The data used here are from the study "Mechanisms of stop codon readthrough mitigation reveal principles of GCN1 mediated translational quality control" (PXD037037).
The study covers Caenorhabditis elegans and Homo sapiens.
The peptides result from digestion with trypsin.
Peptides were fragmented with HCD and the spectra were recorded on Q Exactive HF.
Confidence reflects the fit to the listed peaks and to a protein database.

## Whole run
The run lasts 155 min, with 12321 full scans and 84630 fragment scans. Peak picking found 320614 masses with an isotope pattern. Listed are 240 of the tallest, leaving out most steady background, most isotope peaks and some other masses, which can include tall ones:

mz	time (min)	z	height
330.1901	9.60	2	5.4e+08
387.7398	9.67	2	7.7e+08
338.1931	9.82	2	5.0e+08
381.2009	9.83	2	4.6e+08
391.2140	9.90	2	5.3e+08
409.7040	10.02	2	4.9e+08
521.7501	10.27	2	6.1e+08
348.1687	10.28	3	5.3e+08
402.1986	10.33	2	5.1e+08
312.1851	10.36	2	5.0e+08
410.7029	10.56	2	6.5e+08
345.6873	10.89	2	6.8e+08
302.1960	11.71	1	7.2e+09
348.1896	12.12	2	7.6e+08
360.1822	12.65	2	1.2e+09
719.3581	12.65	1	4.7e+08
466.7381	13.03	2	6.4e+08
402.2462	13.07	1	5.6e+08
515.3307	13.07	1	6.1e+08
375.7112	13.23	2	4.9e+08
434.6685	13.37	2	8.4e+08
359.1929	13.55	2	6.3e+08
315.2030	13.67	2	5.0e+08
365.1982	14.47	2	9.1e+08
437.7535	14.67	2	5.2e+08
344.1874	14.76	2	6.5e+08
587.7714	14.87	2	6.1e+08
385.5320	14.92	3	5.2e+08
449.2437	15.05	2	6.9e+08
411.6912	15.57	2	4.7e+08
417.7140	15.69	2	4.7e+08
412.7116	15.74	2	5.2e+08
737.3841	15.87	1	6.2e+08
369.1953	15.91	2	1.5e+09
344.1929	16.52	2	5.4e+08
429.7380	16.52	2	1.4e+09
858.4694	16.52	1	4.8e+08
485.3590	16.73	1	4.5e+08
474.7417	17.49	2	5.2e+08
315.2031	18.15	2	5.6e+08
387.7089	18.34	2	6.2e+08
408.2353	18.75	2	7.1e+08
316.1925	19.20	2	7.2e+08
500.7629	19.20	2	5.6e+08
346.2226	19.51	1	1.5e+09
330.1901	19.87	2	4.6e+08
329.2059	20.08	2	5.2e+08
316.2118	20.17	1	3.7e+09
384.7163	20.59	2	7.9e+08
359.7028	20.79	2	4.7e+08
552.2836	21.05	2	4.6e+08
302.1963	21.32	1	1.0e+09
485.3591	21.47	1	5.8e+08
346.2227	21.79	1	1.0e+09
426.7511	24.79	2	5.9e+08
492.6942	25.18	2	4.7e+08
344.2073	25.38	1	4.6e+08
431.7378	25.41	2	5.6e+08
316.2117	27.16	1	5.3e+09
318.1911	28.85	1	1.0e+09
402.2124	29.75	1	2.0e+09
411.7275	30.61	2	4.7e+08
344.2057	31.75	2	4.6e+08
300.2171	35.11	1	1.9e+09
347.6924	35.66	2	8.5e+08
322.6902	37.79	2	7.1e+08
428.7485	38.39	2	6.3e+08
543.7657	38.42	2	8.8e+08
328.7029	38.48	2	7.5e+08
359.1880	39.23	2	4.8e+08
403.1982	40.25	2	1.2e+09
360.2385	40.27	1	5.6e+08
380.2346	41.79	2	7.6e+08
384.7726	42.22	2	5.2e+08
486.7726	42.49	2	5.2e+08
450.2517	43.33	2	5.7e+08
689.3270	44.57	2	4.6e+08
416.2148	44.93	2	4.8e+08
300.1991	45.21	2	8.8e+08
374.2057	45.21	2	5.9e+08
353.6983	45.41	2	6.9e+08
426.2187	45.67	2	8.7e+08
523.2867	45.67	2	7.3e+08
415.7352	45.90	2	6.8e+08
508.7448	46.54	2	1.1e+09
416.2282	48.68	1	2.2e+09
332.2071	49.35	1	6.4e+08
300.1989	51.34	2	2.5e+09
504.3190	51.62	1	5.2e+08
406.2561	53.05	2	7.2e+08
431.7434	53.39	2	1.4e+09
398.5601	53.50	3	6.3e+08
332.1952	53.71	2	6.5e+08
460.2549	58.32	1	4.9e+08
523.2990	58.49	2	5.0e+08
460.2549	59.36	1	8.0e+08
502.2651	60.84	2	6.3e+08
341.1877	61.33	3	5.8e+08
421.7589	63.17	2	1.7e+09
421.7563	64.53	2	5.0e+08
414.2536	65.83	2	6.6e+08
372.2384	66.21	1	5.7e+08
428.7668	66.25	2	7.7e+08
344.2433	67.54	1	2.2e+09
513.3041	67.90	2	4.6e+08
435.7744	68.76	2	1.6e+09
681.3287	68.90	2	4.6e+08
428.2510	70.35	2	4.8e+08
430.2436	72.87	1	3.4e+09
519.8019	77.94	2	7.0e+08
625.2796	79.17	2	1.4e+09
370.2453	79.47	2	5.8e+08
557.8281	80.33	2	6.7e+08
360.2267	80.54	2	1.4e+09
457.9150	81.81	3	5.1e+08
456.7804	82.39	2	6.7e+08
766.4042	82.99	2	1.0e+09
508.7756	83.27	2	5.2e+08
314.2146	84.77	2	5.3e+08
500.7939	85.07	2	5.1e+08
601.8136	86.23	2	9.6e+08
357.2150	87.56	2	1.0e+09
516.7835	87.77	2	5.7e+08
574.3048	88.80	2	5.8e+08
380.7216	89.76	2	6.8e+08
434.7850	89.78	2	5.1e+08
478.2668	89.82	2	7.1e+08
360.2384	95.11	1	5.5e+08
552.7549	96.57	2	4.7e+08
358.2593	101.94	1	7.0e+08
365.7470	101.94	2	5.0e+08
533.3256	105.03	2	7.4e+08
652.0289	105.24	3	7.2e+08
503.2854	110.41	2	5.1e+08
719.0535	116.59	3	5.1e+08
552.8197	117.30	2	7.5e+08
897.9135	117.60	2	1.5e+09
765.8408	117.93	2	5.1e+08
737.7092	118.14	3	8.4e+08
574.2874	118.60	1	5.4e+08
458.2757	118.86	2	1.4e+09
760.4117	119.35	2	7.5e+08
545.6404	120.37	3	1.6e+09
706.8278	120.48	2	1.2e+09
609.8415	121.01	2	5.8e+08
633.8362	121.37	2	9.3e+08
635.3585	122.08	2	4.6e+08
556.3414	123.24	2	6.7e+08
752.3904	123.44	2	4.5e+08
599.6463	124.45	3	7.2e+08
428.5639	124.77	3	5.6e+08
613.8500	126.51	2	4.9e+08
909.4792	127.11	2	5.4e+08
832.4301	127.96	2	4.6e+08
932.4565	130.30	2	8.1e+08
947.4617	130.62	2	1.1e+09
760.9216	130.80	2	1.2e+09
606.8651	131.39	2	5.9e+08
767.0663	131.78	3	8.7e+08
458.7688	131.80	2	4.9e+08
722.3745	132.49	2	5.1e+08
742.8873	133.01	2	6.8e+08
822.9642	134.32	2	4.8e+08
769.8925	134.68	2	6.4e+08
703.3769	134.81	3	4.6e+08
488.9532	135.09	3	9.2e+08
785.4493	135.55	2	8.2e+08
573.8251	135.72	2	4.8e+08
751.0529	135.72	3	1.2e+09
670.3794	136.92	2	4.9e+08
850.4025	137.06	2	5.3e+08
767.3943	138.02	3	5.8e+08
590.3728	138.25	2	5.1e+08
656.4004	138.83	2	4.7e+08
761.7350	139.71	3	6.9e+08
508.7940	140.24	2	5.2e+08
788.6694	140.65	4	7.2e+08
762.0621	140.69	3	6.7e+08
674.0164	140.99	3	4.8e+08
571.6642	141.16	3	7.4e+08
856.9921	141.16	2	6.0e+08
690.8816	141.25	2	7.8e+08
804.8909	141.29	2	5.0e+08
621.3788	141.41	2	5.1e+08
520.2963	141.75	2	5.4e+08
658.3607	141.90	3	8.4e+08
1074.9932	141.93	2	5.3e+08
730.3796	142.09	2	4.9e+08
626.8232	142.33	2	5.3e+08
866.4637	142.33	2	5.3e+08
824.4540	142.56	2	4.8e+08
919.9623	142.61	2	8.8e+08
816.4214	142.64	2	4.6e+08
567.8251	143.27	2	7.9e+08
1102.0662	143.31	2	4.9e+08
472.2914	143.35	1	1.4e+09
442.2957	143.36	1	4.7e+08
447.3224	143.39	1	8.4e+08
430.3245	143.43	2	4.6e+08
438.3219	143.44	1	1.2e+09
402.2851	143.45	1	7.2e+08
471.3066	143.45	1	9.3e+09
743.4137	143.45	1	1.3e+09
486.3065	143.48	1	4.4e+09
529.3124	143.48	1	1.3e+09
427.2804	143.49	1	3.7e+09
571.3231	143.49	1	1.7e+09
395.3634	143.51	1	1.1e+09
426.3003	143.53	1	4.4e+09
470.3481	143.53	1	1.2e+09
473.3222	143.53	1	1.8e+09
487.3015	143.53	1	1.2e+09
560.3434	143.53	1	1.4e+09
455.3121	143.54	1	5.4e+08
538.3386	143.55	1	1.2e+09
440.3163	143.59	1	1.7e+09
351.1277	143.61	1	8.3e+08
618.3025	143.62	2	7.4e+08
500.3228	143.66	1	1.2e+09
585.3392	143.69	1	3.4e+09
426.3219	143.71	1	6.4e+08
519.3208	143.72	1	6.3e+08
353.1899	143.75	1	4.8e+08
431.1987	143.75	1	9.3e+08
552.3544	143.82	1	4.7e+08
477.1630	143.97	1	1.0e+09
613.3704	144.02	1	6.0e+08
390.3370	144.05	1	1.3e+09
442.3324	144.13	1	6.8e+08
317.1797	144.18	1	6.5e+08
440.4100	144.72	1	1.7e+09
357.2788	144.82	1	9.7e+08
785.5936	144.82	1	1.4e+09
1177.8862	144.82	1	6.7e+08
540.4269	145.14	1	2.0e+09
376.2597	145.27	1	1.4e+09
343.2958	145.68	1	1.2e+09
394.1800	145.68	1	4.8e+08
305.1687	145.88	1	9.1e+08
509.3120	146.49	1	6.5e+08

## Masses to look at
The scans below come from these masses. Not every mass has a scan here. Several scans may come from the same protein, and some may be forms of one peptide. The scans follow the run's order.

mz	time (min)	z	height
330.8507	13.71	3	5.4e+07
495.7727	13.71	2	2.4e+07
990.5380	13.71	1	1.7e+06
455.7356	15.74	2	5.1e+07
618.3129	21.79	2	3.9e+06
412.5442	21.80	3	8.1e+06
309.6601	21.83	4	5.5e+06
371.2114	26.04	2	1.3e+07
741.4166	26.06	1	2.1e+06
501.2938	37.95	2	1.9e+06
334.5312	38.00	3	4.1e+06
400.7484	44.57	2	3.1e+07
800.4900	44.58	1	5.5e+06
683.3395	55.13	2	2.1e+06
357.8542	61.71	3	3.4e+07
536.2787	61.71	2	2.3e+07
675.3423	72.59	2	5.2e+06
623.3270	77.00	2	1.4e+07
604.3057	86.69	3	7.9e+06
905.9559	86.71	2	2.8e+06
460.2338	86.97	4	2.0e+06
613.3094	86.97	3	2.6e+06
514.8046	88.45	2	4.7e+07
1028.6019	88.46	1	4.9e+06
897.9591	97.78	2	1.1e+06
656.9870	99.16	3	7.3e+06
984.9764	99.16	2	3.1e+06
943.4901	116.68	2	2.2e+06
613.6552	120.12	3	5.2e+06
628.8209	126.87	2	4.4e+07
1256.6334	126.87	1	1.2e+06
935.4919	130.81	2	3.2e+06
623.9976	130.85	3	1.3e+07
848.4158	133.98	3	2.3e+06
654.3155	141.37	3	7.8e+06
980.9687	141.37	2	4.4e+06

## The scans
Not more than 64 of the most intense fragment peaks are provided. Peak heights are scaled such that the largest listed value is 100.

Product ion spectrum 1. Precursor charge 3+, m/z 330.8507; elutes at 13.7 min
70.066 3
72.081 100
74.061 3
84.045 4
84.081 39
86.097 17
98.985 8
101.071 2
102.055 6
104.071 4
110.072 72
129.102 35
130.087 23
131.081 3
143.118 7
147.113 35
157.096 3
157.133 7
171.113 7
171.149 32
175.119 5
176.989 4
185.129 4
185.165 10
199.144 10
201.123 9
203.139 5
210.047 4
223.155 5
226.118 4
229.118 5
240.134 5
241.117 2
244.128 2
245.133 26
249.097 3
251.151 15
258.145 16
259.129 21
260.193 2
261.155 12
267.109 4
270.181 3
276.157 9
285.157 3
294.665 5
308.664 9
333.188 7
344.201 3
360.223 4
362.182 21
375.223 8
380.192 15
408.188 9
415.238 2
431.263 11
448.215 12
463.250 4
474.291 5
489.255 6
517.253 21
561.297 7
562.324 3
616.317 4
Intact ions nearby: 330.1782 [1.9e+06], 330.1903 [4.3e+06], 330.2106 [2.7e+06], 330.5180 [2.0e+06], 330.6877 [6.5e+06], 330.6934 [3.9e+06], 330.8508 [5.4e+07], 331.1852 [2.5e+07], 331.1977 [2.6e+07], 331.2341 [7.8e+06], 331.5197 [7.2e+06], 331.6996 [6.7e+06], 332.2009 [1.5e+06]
Interpreted peaks: immonium V at 72.081; y1^2 at 74.061; immonium E-H2O at 84.045; immonium K-NH3 at 84.081; immonium L/I at 86.097; immonium E at 102.055; immonium H at 110.072; y1-H2O at 129.102; y1-NH3 at 130.087; y1 at 147.113; internal-VV-CO at 171.149; internal-VV at 199.144; internal-VE-CO at 201.123; a2 at 223.155; internal-VE at 229.118; internal-EH-H2O at 249.097; b2 at 251.151; y2-H2O at 258.145; b4^2 at 259.129; internal-EH at 267.109; y2 at 276.157; b5^2 at 308.664; b3-H2O at 362.182; y3 at 375.223; b3 at 380.192; y4 at 474.291; a4 at 489.255; b4 at 517.253; b5 at 616.317
Peptide: HLEHVVEK
Confidence in the match: 99%
Protein: Fatty acid synthase (fasn-1, P91871)

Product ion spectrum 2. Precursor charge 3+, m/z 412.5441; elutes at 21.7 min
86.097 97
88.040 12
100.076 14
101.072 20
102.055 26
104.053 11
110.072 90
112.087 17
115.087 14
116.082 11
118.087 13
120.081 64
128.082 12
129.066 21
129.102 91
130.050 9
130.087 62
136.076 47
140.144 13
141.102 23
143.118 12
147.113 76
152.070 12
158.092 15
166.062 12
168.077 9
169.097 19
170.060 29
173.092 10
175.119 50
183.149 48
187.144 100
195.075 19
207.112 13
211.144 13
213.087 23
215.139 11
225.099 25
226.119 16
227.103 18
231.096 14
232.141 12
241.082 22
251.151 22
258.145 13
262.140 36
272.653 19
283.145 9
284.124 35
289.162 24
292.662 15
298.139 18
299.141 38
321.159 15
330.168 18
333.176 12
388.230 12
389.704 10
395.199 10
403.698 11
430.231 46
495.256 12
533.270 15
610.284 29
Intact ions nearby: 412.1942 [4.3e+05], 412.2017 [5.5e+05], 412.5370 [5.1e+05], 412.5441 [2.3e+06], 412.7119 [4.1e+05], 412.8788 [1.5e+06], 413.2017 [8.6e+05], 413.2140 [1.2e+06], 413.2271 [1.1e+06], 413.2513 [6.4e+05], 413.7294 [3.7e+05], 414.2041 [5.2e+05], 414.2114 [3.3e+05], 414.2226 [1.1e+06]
Interpreted peaks: immonium L/I at 86.097; immonium D at 88.040; immonium H at 110.072; immonium F at 120.081; y1-H2O at 129.102; y1-NH3 at 130.087; y1 at 147.113; a2 at 183.149; b2 at 211.144; y2 at 262.140; internal-PAD at 284.124; b6-H2O^2 at 321.159; b6^2 at 330.168; y3 at 333.176; b7^2 at 403.698; y4 at 430.231
Peptide: PLHSHSFPADK
Confidence in the match: 99%
Protein: Fatty acid synthase (fasn-1, P91871)

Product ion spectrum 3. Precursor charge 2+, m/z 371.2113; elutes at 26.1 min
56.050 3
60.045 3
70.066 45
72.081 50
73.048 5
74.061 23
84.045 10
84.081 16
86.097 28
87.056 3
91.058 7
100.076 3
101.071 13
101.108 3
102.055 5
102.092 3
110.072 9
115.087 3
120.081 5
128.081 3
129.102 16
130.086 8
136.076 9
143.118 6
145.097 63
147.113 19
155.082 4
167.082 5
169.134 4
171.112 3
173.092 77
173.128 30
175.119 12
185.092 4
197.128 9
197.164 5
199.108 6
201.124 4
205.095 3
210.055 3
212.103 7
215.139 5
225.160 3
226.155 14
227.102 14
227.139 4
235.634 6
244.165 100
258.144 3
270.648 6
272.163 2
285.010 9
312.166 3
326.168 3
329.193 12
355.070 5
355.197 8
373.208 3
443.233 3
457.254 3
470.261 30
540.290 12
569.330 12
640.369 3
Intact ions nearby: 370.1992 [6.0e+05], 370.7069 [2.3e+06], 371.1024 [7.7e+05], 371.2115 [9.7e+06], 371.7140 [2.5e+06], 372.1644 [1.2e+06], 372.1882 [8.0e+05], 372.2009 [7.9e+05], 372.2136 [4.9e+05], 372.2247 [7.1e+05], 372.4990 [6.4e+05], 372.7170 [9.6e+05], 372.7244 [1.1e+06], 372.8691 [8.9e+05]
Interpreted peaks: immonium P at 70.066; immonium V at 72.081; a1 at 74.061; immonium E-H2O at 84.045; immonium K-NH3 at 84.081; immonium K at 101.108; immonium E at 102.055; y1-H2O at 129.102; y1-NH3 at 130.086; internal-AV-CO at 143.118; a2 at 145.097; y1 at 147.113; b2-H2O at 155.082; internal-VP-CO at 169.134; internal-AV at 171.112; b2 at 173.092; internal-VP at 197.128; internal-PE-CO at 199.108; y2-H2O at 226.155; internal-PE at 227.102; y2-NH3 at 227.139; y4^2 at 235.634; y2 at 244.165; b3 at 272.163; y3-H2O at 355.197; y3 at 373.208; y4 at 470.261; y5 at 569.330; y6 at 640.369
Peptide: TAVPEPK
Confidence in the match: 99%
Protein: Fatty acid synthase (fasn-1, P91871)

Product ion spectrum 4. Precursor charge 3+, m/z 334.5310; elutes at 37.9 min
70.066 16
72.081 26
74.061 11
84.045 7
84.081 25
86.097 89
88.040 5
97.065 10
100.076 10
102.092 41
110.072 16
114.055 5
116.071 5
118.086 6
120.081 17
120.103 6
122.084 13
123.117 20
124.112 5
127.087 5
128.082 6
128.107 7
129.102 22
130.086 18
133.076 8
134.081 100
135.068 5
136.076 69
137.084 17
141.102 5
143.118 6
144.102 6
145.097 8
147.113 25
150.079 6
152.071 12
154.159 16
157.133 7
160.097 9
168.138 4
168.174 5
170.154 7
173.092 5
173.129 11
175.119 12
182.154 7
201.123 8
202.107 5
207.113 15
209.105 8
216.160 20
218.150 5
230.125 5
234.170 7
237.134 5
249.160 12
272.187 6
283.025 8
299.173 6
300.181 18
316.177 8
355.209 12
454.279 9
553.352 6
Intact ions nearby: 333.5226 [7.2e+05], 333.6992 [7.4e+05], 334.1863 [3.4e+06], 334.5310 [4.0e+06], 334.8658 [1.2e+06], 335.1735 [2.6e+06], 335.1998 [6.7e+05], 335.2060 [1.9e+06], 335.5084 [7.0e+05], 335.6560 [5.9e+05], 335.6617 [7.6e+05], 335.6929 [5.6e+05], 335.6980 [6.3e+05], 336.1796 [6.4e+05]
Interpreted peaks: immonium V at 72.081; y1^2 at 74.061; immonium K-NH3 at 84.081; immonium L/I at 86.097; immonium H at 110.072; y1-H2O at 129.102; y1-NH3 at 130.086; immonium Y at 136.076; y1 at 147.113; y2-NH3 at 201.123; y2 at 218.150; a2 at 249.160; y3 at 355.209; y4 at 454.279; y5 at 553.352
Peptide: LYATVVHAK
Confidence in the match: 95%
Protein: Fatty acid synthase (fasn-1, P91871)

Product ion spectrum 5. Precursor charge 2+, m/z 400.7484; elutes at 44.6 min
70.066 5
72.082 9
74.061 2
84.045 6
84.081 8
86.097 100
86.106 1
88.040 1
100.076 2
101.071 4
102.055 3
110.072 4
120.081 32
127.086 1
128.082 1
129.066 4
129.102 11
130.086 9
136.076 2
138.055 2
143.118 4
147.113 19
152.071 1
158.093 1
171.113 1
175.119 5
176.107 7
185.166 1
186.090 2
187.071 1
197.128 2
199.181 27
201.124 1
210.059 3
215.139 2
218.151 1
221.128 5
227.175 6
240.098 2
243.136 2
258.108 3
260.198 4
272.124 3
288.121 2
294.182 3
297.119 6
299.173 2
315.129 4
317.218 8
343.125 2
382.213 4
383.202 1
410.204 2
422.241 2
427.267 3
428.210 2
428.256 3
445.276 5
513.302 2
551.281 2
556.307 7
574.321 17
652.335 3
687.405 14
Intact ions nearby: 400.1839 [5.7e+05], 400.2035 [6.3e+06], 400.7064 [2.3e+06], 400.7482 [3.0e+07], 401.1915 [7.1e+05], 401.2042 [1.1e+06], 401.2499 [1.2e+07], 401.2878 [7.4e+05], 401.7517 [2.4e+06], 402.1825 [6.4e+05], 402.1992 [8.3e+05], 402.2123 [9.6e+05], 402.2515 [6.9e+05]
Interpreted peaks: immonium E-H2O at 84.045; immonium K-NH3 at 84.081; immonium L/I at 86.097; immonium Q at 101.071; immonium E at 102.055; y1-H2O at 129.102; y1-NH3 at 130.086; internal-GI-CO at 143.118; y1 at 147.113; internal-GI at 171.113; a2 at 199.181; internal-LE-CO at 215.139; b2 at 227.175; internal-EQ-H2O at 240.098; internal-LE at 243.136; internal-EQ at 258.108; y2 at 260.198; internal-EQG-H2O at 297.119; internal-QGI at 299.173; internal-EQG at 315.129; y3 at 317.218; y4-H2O at 427.267; y4-NH3 at 428.256; y4 at 445.276; y5-H2O at 556.307; y5 at 574.321; y6 at 687.405
Peptide: LLEQGIK
Confidence in the match: 95%
Protein: Fatty acid synthase (fasn-1, P91871)

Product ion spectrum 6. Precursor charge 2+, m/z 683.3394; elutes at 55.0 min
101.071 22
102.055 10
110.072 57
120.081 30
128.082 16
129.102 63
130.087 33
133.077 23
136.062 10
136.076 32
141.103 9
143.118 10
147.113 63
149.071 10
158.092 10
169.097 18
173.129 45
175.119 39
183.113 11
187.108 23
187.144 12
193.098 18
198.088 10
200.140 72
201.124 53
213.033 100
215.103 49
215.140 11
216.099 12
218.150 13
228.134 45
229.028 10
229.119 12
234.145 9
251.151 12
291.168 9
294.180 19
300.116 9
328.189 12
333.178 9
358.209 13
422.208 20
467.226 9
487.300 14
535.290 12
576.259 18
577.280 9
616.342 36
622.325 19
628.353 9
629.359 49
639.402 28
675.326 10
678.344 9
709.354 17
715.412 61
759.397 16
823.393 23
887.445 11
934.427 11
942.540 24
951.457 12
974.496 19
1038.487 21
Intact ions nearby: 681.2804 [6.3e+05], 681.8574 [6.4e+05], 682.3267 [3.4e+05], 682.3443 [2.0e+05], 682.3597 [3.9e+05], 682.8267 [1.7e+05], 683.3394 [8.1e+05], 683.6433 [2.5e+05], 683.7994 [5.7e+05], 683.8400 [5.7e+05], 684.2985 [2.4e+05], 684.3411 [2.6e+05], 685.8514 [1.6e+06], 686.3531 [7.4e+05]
Interpreted peaks: immonium Q at 101.071; y1-H2O at 129.102; y1-NH3 at 130.087; y1 at 147.113; a2 at 187.108; y2-H2O at 200.140; y2-NH3 at 201.124; b2 at 215.103; y2 at 218.150; b3 at 328.189; y4-CH4SO at 358.209; y4 at 422.208; y9-H2O^2 at 467.226; y5 at 535.290; y6 at 622.325; y7 at 709.354; y8-CH4SO at 759.397; y8 at 823.393; y9-NH3 at 934.427; y9 at 951.457; y10-CH4SO at 974.496; y10 at 1038.487
Peptide: VDLSQNSSLGM(+15.99)AK
Confidence in the match: 99%
Protein: Fatty acid synthase (fasn-1, P91871)

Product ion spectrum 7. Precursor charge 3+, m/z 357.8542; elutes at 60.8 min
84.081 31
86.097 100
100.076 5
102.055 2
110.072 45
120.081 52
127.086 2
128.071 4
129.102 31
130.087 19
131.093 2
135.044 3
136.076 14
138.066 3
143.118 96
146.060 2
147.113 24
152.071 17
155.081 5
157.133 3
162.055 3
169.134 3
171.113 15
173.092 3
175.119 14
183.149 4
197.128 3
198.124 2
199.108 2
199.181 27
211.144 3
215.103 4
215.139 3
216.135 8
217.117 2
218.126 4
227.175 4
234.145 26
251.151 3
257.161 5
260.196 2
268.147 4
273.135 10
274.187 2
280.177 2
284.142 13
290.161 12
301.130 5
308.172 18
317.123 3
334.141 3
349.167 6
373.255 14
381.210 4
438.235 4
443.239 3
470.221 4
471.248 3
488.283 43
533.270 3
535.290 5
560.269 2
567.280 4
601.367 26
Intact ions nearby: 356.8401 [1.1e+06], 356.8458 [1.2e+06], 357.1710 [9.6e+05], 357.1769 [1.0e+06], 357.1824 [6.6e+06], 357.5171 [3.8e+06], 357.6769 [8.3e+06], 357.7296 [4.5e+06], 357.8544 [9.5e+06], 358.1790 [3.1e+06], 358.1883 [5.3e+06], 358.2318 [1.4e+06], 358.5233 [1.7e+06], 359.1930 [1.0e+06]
Interpreted peaks: immonium K-NH3 at 84.081; immonium L/I at 86.097; immonium F at 120.081; y1-H2O at 129.102; y1-NH3 at 130.087; immonium Y at 136.076; y1 at 147.113; y2-H2O at 216.135; y2-NH3 at 217.117; y2 at 234.145; y3 at 381.210; y4 at 438.235; b4 at 533.270
Peptide: QQLYTGFSK
Confidence in the match: 95%
Protein: Fatty acid synthase (fasn-1, P91871)

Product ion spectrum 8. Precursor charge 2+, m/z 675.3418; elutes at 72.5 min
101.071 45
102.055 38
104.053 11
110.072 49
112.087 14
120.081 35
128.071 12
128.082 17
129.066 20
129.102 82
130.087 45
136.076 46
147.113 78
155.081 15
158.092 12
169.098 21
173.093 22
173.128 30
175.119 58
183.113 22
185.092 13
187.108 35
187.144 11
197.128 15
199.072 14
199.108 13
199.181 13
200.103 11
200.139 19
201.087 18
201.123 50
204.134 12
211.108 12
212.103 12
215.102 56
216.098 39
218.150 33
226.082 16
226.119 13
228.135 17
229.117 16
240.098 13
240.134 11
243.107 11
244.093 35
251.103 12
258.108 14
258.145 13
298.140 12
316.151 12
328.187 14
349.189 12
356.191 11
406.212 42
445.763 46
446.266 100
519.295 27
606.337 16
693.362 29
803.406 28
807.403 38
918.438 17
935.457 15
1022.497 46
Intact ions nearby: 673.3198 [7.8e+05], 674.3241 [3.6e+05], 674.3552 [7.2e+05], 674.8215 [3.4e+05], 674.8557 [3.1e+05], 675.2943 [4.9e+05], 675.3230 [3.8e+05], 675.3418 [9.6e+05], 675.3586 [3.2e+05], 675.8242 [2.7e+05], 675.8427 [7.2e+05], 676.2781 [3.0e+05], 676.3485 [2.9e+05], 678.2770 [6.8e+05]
Compared with scan 6, this peptide measures about 16.00 Da lighter. Shared peaks include scan 6's b2, b3, y1 and y2. Shifted by that mass: scan 6's y4 to 406.212, y5 to 519.295, y7 to 693.362, y8 to 807.403, y9 to 935.457.
Interpreted peaks: immonium Q at 101.071; immonium M at 104.053; y1-H2O at 129.102; y1-NH3 at 130.087; y1 at 147.113; a2 at 187.108; y2-H2O at 200.139; y2-NH3 at 201.123; b2 at 215.102; y2 at 218.150; internal-SLG-H2O at 240.134; internal-SLG at 258.145; internal-DLS-H2O at 298.140; internal-DLS at 316.151; b3 at 328.187; y3 at 349.189; y4 at 406.212; y5 at 519.295; y7 at 693.362; y8 at 807.403; y9-NH3 at 918.438; y9 at 935.457; y10 at 1022.497
Peptide: VDLSQNSSLGMAK
Confidence in the match: 99%
Protein: Fatty acid synthase (fasn-1, P91871)

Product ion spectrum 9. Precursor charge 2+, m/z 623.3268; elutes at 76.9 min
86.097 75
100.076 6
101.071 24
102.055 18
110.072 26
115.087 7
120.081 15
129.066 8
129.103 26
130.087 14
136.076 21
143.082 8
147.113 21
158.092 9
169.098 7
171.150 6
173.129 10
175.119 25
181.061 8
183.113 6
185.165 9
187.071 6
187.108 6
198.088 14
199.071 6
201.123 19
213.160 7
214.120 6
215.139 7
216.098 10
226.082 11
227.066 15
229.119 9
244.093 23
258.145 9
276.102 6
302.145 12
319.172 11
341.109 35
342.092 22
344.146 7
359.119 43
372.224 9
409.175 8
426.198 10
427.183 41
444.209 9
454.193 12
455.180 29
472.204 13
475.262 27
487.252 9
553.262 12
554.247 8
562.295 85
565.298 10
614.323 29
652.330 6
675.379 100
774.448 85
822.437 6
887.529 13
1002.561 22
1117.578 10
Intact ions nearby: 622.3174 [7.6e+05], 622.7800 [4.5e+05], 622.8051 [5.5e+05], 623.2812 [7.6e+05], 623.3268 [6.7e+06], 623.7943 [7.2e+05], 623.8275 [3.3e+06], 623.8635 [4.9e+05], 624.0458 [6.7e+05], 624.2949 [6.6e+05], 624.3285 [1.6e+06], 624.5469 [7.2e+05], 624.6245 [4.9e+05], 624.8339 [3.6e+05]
Interpreted peaks: immonium L/I at 86.097; a1 at 101.071; y1-NH3 at 158.092; internal-VS-H2O at 169.098; internal-IS-CO at 173.129; y1 at 175.119; internal-IS-H2O at 183.113; internal-IV-CO at 185.165; internal-VS at 187.108; internal-IS at 201.123; internal-IV at 213.160; a2 at 216.098; b2-H2O at 226.082; b2-NH3 at 227.066; internal-DI at 229.119; b2 at 244.093; internal-ISG at 258.145; y3-NH3 at 302.145; y3 at 319.172; b3-H2O at 341.109; b3-NH3 at 342.092; internal-DDI at 344.146; b3 at 359.119; a4 at 444.209; b4-H2O at 454.193; b4-NH3 at 455.180; b4 at 472.204; y5 at 475.262; b5-H2O at 553.262; b5-NH3 at 554.247; y6 at 562.295; prec-H2O^2 at 614.323; y7 at 675.379; y8 at 774.448; y9 at 887.529; y10 at 1002.561; y11 at 1117.578
Peptide: QDDIVISGVSGR
Confidence in the match: 99%
Protein: Fatty acid synthase (fasn-1, P91871)

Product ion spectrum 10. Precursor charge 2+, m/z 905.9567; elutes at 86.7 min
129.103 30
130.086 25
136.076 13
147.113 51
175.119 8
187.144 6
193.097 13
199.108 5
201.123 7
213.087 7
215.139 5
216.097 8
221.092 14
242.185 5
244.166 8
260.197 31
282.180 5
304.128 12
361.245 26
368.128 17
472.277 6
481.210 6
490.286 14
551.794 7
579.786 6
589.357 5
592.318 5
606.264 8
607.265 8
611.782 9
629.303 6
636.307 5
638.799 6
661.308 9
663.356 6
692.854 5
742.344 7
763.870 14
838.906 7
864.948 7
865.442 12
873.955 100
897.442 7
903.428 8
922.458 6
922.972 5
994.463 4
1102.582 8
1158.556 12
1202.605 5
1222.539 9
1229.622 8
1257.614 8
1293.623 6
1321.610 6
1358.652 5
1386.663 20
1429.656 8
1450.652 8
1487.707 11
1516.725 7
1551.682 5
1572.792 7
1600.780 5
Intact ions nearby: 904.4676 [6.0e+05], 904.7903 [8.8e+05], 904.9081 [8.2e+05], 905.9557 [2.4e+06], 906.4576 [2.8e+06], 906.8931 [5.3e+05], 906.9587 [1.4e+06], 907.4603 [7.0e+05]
Interpreted peaks: y1-H2O at 129.103; y1-NH3 at 130.086; immonium Y at 136.076; y1 at 147.113; internal-TL-CO at 187.144; a2 at 193.097; internal-TL at 215.139; b2 at 221.092; y2-H2O at 242.185; y2 at 260.197; b3-CH4SO at 304.128; y3 at 361.245; b3 at 368.128; y4-H2O at 472.277; b4 at 481.210; y4 at 490.286; y9^2 at 551.794; y5 at 589.357; b10^2 at 611.782; b11^2 at 661.308; prec-CH4SO^2 at 873.955; prec-NH3^2 at 897.442; b8 at 994.463; y9 at 1102.582; b10-CH4SO at 1158.556; b10 at 1222.539; b11-CH4SO at 1257.614; a11 at 1293.623; b11 at 1321.610; b12-CH4SO at 1386.663; b12 at 1450.652; b13-CH4SO at 1487.707; b13 at 1551.682; y13-H2O at 1572.792
Peptide: GYM(+15.99)LLDRENNVETLK
Confidence in the match: 99%
Protein: Fatty acid synthase (fasn-1, P91871)

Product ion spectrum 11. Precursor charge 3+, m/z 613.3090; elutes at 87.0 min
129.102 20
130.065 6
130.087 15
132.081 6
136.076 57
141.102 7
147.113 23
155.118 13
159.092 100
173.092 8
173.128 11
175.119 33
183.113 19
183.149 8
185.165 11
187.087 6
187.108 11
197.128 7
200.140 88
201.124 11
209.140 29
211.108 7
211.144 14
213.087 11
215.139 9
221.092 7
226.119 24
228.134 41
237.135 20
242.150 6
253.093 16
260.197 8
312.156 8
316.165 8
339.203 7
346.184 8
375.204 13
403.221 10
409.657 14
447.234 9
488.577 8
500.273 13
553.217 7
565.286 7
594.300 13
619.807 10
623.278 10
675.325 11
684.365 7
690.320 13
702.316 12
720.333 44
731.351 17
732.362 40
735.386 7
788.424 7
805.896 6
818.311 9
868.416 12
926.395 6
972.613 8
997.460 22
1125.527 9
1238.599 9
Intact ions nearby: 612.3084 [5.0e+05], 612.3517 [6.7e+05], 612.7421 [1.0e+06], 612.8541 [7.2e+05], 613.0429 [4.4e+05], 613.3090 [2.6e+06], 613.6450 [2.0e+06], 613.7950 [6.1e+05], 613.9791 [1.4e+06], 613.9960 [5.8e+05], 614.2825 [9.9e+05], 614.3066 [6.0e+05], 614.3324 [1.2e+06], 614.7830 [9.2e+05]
Interpreted peaks: y1 at 175.119; a2 at 200.140; b2-NH3 at 211.108; b2 at 228.134; internal-PQL at 339.203; b3 at 375.204; y4 at 447.234; y12^3 at 488.577; y5 at 594.300; y10^2 at 619.807; y11-NH3^2 at 675.325; y6 at 731.351; y12^2 at 732.362; y13^2 at 805.896; y7 at 868.416; y8 at 997.460; y9 at 1125.527; y10 at 1238.599
Peptide: NLFPQLQEHHFANSR
Confidence in the match: 99%
Protein: Fatty acid synthase (fasn-1, P91871)

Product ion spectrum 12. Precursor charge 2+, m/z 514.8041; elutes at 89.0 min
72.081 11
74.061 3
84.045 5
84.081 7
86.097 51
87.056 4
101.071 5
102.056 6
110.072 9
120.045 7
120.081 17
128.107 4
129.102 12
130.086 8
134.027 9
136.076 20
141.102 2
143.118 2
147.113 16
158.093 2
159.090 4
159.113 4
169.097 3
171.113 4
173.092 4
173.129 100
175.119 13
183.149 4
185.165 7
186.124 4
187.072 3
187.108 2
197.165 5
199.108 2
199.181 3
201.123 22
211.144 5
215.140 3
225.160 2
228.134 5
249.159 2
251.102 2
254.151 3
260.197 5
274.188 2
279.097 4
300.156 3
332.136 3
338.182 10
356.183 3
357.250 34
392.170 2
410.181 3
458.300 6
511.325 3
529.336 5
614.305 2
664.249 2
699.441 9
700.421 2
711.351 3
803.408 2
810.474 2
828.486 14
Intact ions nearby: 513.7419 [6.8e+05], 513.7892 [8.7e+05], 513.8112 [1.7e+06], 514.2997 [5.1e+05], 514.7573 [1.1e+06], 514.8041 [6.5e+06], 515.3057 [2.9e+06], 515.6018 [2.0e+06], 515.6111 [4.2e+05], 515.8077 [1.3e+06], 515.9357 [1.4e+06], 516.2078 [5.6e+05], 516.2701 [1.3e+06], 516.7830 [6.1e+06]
Interpreted peaks: immonium T at 74.061; immonium E-H2O at 84.045; immonium K-NH3 at 84.081; immonium L/I at 86.097; immonium E at 102.056; y1-H2O at 129.102; y1-NH3 at 130.086; internal-GI-CO at 143.118; y1 at 147.113; internal-GI at 171.113; internal-AT at 173.092; a2 at 173.129; internal-PL-CO at 183.149; internal-EG at 187.072; internal-TP at 199.108; b2 at 201.123; internal-PL at 211.144; y2 at 260.197; internal-IEG at 300.156; y3 at 357.250; y4 at 458.300; y5-H2O at 511.325; y5 at 529.336; y7 at 699.441; y8-H2O at 810.474; y8 at 828.486
Peptide: SIEGIATPLK
Confidence in the match: 99%
Protein: Fatty acid synthase (fasn-1, P91871)

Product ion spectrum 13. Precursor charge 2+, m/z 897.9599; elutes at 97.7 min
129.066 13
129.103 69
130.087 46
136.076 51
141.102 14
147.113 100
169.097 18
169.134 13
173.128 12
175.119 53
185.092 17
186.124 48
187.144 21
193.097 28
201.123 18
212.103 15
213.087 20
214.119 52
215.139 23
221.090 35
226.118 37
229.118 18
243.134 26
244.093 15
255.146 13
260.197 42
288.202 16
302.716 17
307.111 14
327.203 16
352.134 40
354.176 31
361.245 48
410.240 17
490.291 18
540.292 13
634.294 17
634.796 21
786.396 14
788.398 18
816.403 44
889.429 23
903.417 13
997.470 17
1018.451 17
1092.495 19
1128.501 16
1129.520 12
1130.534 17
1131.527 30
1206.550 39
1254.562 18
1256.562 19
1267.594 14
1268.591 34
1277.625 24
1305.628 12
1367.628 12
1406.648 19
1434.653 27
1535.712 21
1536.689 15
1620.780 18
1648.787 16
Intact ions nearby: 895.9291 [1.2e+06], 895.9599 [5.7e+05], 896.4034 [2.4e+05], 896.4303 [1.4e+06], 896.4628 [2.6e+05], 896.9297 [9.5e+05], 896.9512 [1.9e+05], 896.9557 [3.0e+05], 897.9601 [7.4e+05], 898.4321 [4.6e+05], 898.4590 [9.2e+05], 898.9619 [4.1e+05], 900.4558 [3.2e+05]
Against scan 10, the neutral mass is about 15.99 Da lighter. The peaks in common include scan 10's b2, y1, y2, y3 and y4. Moved by the same mass: scan 10's b3 to 352.134, b10 to 1206.550, b11 to 1305.628, b12 to 1434.653, b13 to 1535.712.
Interpreted peaks: y1-H2O at 129.103; y1-NH3 at 130.087; immonium Y at 136.076; y1 at 147.113; a2 at 193.097; b2 at 221.090; y2 at 260.197; b3 at 352.134; y3 at 361.245; y4 at 490.291; b14-NH3^2 at 816.403; prec-NH3^2 at 889.429; b9 at 1092.495; b10 at 1206.550; a11 at 1277.625; b11 at 1305.628; b12 at 1434.653; b13 at 1535.712; b14 at 1648.787
Peptide: GYMLLDRENNVETLK
Confidence in the match: 99%
Protein: Fatty acid synthase (fasn-1, P91871)

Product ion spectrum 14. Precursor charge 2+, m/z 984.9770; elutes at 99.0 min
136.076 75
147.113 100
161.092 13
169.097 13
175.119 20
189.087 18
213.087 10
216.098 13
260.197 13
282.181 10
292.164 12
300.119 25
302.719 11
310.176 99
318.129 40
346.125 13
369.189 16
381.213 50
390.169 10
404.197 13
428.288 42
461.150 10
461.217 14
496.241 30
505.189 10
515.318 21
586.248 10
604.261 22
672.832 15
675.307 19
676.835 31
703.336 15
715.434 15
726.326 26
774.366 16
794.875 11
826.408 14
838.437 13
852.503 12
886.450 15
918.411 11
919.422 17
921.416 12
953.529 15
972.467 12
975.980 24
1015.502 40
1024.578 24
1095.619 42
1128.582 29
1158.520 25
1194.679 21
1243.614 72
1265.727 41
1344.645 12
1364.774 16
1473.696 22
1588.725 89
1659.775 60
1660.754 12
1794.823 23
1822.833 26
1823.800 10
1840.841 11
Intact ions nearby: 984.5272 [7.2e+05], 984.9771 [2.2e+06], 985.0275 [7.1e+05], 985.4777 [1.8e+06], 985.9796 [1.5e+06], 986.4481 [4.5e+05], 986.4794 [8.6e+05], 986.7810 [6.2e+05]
Interpreted peaks: immonium Y at 136.076; y1 at 147.113; a2 at 161.092; b2 at 189.087; y2-H2O at 292.164; b3-H2O at 300.119; y2 at 310.176; b3 at 318.129; internal-DTE at 346.125; y3 at 381.213; internal-DTED at 461.150; y4 at 496.241; b12^2 at 672.832; y11^2 at 676.835; y6 at 726.326; b14^2 at 794.875; y14^2 at 826.408; b8 at 886.450; prec-H2O^2 at 975.980; b9 at 1015.502; b10 at 1128.582; b11 at 1243.614; b12 at 1344.645; b13 at 1473.696; b14 at 1588.725; b15 at 1659.775; a16 at 1794.823; b16 at 1822.833
Peptide: TSEIADRIELDTEDAYK
Confidence in the match: 99%
Protein: Fatty acid synthase (fasn-1, P91871)

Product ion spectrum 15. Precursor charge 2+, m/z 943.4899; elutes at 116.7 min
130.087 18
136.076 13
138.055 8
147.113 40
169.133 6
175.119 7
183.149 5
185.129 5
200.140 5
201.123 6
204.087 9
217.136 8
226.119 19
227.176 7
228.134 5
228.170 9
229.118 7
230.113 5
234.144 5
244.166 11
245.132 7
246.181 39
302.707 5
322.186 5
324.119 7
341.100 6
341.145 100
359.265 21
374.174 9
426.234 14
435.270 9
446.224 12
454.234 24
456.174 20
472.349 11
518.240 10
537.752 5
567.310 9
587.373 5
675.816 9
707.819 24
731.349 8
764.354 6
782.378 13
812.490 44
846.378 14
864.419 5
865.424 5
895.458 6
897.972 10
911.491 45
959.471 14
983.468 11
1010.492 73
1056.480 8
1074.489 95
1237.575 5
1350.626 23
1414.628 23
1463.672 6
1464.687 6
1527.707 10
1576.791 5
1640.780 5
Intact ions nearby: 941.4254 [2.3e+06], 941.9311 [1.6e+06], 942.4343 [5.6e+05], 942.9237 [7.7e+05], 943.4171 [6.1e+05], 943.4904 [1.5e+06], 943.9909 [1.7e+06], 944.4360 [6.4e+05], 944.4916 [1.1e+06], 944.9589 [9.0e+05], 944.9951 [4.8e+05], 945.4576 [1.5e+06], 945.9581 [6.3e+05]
Interpreted peaks: y1-NH3 at 130.087; y1 at 147.113; internal-DL-CO at 201.123; internal-PQ at 226.119; internal-II at 227.176; y2-H2O at 228.170; internal-DL at 229.118; y2 at 246.181; internal-DPQ at 341.145; y3 at 359.265; internal-DPQD at 456.174; y4 at 472.349; b4 at 518.240; b9^2 at 537.752; internal-PQDII at 567.310; y5 at 587.373; b12^2 at 707.819; b6 at 731.349; b13^2 at 764.354; b7-CH4SO at 782.378; y7 at 812.490; b7 at 846.378; b8-CH4SO at 895.458; prec-CH4SO^2 at 911.491; b8 at 959.471; b9-CH4SO at 1010.492; b9-H2O at 1056.480; b9 at 1074.489; b12-CH4SO at 1350.626; b12 at 1414.628; b13 at 1527.707; b14-CH4SO at 1576.791; b14 at 1640.780
Peptide: M(+15.99)RVDVNDLDPQDIIVK
Confidence in the match: 99%
Protein: Fatty acid synthase (fasn-1, P91871)

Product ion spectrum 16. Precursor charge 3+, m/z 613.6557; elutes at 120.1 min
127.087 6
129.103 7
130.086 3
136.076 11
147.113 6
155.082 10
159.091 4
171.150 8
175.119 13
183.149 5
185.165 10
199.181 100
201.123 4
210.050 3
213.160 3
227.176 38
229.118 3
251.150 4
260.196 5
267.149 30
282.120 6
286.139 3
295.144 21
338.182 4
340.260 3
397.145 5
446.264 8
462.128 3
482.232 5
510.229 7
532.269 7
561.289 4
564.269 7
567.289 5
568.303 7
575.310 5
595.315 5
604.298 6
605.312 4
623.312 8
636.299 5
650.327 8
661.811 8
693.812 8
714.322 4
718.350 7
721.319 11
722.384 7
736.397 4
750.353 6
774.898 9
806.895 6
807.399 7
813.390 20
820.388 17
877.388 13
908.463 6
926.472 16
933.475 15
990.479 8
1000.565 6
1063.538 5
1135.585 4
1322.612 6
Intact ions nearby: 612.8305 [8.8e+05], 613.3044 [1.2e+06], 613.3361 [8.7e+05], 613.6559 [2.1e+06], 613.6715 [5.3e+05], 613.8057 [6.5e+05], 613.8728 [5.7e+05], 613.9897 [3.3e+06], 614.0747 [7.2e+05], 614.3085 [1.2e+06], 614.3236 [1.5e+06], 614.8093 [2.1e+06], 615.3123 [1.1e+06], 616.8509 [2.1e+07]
Interpreted peaks: immonium Y at 136.076; y1 at 175.119; a2 at 199.181; b2 at 227.176; internal-GSH at 282.120; internal-LDG at 286.139; y2 at 338.182; b3 at 340.260; internal-DGSH at 397.145; y8-CH4SO^2 at 532.269; y8^2 at 564.269; y4 at 567.289; y10-CH4SO^2 at 604.298; y10^2 at 636.299; y5-CH4SO at 650.327; y11-CH4SO^2 at 661.811; y11^2 at 693.812; y5 at 714.322; y12-CH4SO^2 at 718.350; y12^2 at 750.353; y13-CH4SO^2 at 774.898; y13^2 at 806.895; y13^2 M+1 at 807.399; y6-CH4SO at 813.390; y6 at 877.388; y7-CH4SO at 926.472; y7 at 990.479; y8-CH4SO at 1063.538; y11-CH4SO at 1322.612
Peptide: LILLDGSHLYM(+15.99)QTYR
Confidence in the match: 99%
Protein: Fatty acid synthase (fasn-1, P91871)

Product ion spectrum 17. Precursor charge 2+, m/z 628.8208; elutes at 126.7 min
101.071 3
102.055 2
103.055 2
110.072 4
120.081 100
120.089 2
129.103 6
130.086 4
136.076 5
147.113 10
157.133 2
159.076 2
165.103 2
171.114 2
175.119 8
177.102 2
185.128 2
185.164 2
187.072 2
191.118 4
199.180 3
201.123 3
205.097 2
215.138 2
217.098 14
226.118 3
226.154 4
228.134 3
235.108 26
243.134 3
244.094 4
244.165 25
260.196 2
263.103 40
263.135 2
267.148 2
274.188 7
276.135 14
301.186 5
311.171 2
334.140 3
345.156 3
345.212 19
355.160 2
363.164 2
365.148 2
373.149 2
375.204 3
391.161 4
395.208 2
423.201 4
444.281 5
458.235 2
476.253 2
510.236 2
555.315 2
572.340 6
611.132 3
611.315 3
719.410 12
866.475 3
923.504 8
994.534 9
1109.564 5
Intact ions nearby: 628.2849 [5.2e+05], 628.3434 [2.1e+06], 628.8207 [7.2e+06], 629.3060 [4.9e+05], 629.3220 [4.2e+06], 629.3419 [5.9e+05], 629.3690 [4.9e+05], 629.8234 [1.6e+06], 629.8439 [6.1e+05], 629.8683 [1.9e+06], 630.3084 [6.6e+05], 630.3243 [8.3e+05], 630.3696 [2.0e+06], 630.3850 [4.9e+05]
Interpreted peaks: immonium Q at 101.071; immonium F at 120.081; y1-H2O at 129.103; y1-NH3 at 130.086; y1 at 147.113; internal-DA-CO at 159.076; internal-GF-CO at 177.102; internal-DA at 187.072; internal-VT at 201.123; internal-GF at 205.097; y2-H2O at 226.154; internal-QV at 228.134; a2 at 235.108; internal-DAG at 244.094; y2 at 244.165; b2 at 263.103; internal-FQ at 276.135; b3 at 334.140; y3 at 345.212; a4 at 363.164; b4-H2O at 373.149; internal-FQV at 375.204; b4 at 391.161; internal-FFQ at 423.201; y4 at 444.281; internal-FQVT at 476.253; y5-NH3 at 555.315; y5 at 572.340; y6 at 719.410; y7 at 866.475; y8 at 923.504; y9 at 994.534; y10 at 1109.564
Peptide: FDAGFFQVTPK
Confidence in the match: 99%
Protein: Fatty acid synthase (fasn-1, P91871)

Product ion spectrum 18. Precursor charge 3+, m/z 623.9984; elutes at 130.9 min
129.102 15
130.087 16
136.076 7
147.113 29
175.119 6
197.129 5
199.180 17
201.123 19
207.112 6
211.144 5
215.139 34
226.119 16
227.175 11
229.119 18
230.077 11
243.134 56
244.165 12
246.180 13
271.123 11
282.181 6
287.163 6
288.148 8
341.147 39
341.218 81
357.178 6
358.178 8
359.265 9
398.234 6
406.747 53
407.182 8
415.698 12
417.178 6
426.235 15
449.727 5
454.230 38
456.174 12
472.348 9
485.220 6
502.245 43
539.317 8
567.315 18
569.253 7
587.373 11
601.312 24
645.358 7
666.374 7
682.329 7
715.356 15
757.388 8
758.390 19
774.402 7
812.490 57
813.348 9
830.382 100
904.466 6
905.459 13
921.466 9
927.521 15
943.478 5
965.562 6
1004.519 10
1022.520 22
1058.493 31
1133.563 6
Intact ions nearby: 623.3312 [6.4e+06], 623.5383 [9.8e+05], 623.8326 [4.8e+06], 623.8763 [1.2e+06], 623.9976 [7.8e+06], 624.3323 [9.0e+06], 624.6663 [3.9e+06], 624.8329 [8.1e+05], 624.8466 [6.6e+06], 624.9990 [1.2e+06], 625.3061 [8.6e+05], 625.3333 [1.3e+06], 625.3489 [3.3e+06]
Against scan 15, this peptide measures about 15.99 Da lighter. Shared peaks include scan 15's y1, y2, y3, y4, y5 and y7. Moved by the same mass: that scan's b4 to 502.245, b6 to 715.356, b7 to 830.382, b8 to 943.478, b9 to 1058.493.
Interpreted peaks: y1-H2O at 129.102; y1-NH3 at 130.087; y1 at 147.113; internal-DL-CO at 201.123; internal-PQ at 226.119; internal-DL at 229.119; internal-ND at 230.077; y2 at 246.180; b2-NH3 at 271.123; b2 at 288.148; internal-DPQ at 341.147; internal-QDI at 357.178; b6^2 at 358.178; y3 at 359.265; y7-NH3^2 at 398.234; y7^2 at 406.747; b7-NH3^2 at 407.182; b7^2 at 415.698; internal-LDPQ at 454.230; internal-DPQD at 456.174; y4 at 472.348; b4-NH3 at 485.220; b4 at 502.245; internal-PQDII at 567.315; y5 at 587.373; b5 at 601.312; b6 at 715.356; y7 at 812.490; b7-NH3 at 813.348; b7 at 830.382; y8 at 927.521; b8 at 943.478; b9 at 1058.493
Peptide: MRVDVNDLDPQDIIVK
Confidence in the match: 99%
Protein: Fatty acid synthase (fasn-1, P91871)
Likely co-fragmented peptide: ILTFEIEVER/2 at m/z 624.85, with y1 at 175.119; b2 at 227.175; y5 at 645.358; y6 at 774.402; y7 at 921.466; y8 at 1022.520

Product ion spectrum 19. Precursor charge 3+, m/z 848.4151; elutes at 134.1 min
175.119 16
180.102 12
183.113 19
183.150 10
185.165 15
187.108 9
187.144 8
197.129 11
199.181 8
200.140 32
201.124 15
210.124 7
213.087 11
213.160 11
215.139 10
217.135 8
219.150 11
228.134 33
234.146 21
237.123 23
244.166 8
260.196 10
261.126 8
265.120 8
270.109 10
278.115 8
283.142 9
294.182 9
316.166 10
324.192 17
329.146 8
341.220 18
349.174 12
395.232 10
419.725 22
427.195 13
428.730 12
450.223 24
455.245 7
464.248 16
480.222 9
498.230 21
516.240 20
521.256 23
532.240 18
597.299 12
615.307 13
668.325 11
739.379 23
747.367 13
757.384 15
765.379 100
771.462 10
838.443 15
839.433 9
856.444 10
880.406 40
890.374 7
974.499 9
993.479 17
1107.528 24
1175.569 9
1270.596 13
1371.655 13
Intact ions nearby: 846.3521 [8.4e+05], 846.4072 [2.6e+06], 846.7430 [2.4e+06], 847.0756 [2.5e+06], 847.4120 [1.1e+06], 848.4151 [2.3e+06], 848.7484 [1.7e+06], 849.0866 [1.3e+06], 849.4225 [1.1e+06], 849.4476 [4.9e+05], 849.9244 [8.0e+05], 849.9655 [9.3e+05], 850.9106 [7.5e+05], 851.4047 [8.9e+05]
Interpreted peaks: internal-VL-CO at 185.165; internal-SV at 187.108; a2 at 200.140; b2-H2O at 210.124; internal-DP at 213.087; internal-VL at 213.160; b2 at 228.134; y2 at 234.146; internal-TY-CO at 237.123; internal-TY at 265.120; internal-YN at 278.115; internal-PFA at 316.166; b3-NH3 at 324.192; b3 at 341.220; y3 at 349.174; b4-NH3 at 395.232; y4 at 450.223; y5 at 521.256; internal-PFATD at 532.240; y6 at 668.325; b9-H2O at 739.379; y7-H2O at 747.367; b9 at 757.384; y7 at 765.379; b10-H2O at 838.443; b10-NH3 at 839.433; b10 at 856.444; y8 at 880.406; y9 at 993.479; y10 at 1107.528; y11 at 1270.596; y12 at 1371.655
Peptide: QVLAGGSGSVASSATYNIDPFATDSK
Confidence in the match: 99%
Protein: Fatty acid synthase (fasn-1, P91871)

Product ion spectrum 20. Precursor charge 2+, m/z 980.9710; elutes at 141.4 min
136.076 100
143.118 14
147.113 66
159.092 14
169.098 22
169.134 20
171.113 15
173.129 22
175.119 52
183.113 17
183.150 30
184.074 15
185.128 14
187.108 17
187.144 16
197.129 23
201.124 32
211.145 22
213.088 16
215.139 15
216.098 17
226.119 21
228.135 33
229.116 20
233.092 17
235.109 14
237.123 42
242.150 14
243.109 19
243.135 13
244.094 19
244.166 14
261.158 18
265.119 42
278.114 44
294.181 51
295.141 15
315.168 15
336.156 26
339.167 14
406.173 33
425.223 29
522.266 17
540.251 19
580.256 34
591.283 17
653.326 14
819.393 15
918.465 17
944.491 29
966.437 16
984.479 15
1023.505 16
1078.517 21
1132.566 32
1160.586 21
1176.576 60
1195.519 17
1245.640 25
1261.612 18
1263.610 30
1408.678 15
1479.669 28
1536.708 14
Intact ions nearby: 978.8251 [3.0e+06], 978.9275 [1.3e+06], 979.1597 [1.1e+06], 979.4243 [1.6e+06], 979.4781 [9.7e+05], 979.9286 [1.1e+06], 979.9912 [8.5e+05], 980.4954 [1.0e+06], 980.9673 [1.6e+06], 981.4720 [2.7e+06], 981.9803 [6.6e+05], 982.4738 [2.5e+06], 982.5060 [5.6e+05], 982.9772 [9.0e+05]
Interpreted peaks: immonium Y at 136.076; y1 at 147.113; b2 at 278.114; y2 at 294.181; b3 at 406.173; y3 at 425.223; y4 at 540.251; y5 at 653.326; y8 at 1023.505; y9 at 1160.586; b9 at 1195.519; y10 at 1261.612; y11 at 1408.678; b12 at 1536.708
Peptide: YNQFFTHEQLLDMFK
Confidence in the match: 99%
Protein: Fatty acid synthase (fasn-1, P91871)

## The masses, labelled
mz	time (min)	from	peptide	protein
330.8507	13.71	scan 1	HLEHVVEK	fasn-1
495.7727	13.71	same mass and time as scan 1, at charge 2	HLEHVVEK	fasn-1
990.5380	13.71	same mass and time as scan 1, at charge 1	HLEHVVEK	fasn-1
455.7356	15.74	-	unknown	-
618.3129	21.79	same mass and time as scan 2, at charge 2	PLHSHSFPADK	fasn-1
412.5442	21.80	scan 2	PLHSHSFPADK	fasn-1
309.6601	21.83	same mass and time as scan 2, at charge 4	PLHSHSFPADK	fasn-1
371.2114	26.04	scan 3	TAVPEPK	fasn-1
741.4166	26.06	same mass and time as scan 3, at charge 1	TAVPEPK	fasn-1
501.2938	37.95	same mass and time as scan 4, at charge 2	LYATVVHAK	fasn-1
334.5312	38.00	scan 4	LYATVVHAK	fasn-1
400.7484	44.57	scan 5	LLEQGIK	fasn-1
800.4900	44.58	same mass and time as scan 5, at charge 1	LLEQGIK	fasn-1
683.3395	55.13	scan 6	VDLSQNSSLGM(+15.99)AK	fasn-1
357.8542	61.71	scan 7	QQLYTGFSK	fasn-1
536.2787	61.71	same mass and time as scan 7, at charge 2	QQLYTGFSK	fasn-1
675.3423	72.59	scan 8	VDLSQNSSLGMAK	fasn-1
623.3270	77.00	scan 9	QDDIVISGVSGR	fasn-1
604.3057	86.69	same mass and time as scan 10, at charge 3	GYM(+15.99)LLDRENNVETLK	fasn-1
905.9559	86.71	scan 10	GYM(+15.99)LLDRENNVETLK	fasn-1
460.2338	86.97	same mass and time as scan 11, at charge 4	NLFPQLQEHHFANSR	fasn-1
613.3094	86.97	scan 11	NLFPQLQEHHFANSR	fasn-1
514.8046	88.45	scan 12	SIEGIATPLK	fasn-1
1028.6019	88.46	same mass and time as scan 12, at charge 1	SIEGIATPLK	fasn-1
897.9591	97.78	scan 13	GYMLLDRENNVETLK	fasn-1
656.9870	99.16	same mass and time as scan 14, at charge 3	TSEIADRIELDTEDAYK	fasn-1
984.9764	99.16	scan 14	TSEIADRIELDTEDAYK	fasn-1
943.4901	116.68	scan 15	M(+15.99)RVDVNDLDPQDIIVK	fasn-1
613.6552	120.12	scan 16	LILLDGSHLYM(+15.99)QTYR	fasn-1
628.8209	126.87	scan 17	FDAGFFQVTPK	fasn-1
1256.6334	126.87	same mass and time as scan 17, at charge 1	FDAGFFQVTPK	fasn-1
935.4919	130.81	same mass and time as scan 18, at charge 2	MRVDVNDLDPQDIIVK	fasn-1
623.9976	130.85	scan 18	MRVDVNDLDPQDIIVK	fasn-1
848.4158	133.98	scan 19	QVLAGGSGSVASSATYNIDPFATDSK	fasn-1
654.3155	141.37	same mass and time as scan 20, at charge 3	YNQFFTHEQLLDMFK	fasn-1
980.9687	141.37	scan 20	YNQFFTHEQLLDMFK	fasn-1

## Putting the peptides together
- Scans 1, 2, 3, 4, 5, 6, 7, 8, 9, 10, 11, 12, 13, 14, 15, 16, 17, 18, 19 and 20: 17 peptides of Fatty acid synthase (fasn-1, P91871). These scans cover residues 37-48, 96-106, 278-286, 504-518, 740-746, 894-919, 1023-1039, 1109-1116, 1193-1201, 1444-1458, 1800-1814, 1862-1874, 1906-1912, 1918-1928, 2326-2341, 2356-2365 and 2440-2454 of its 2613 residues.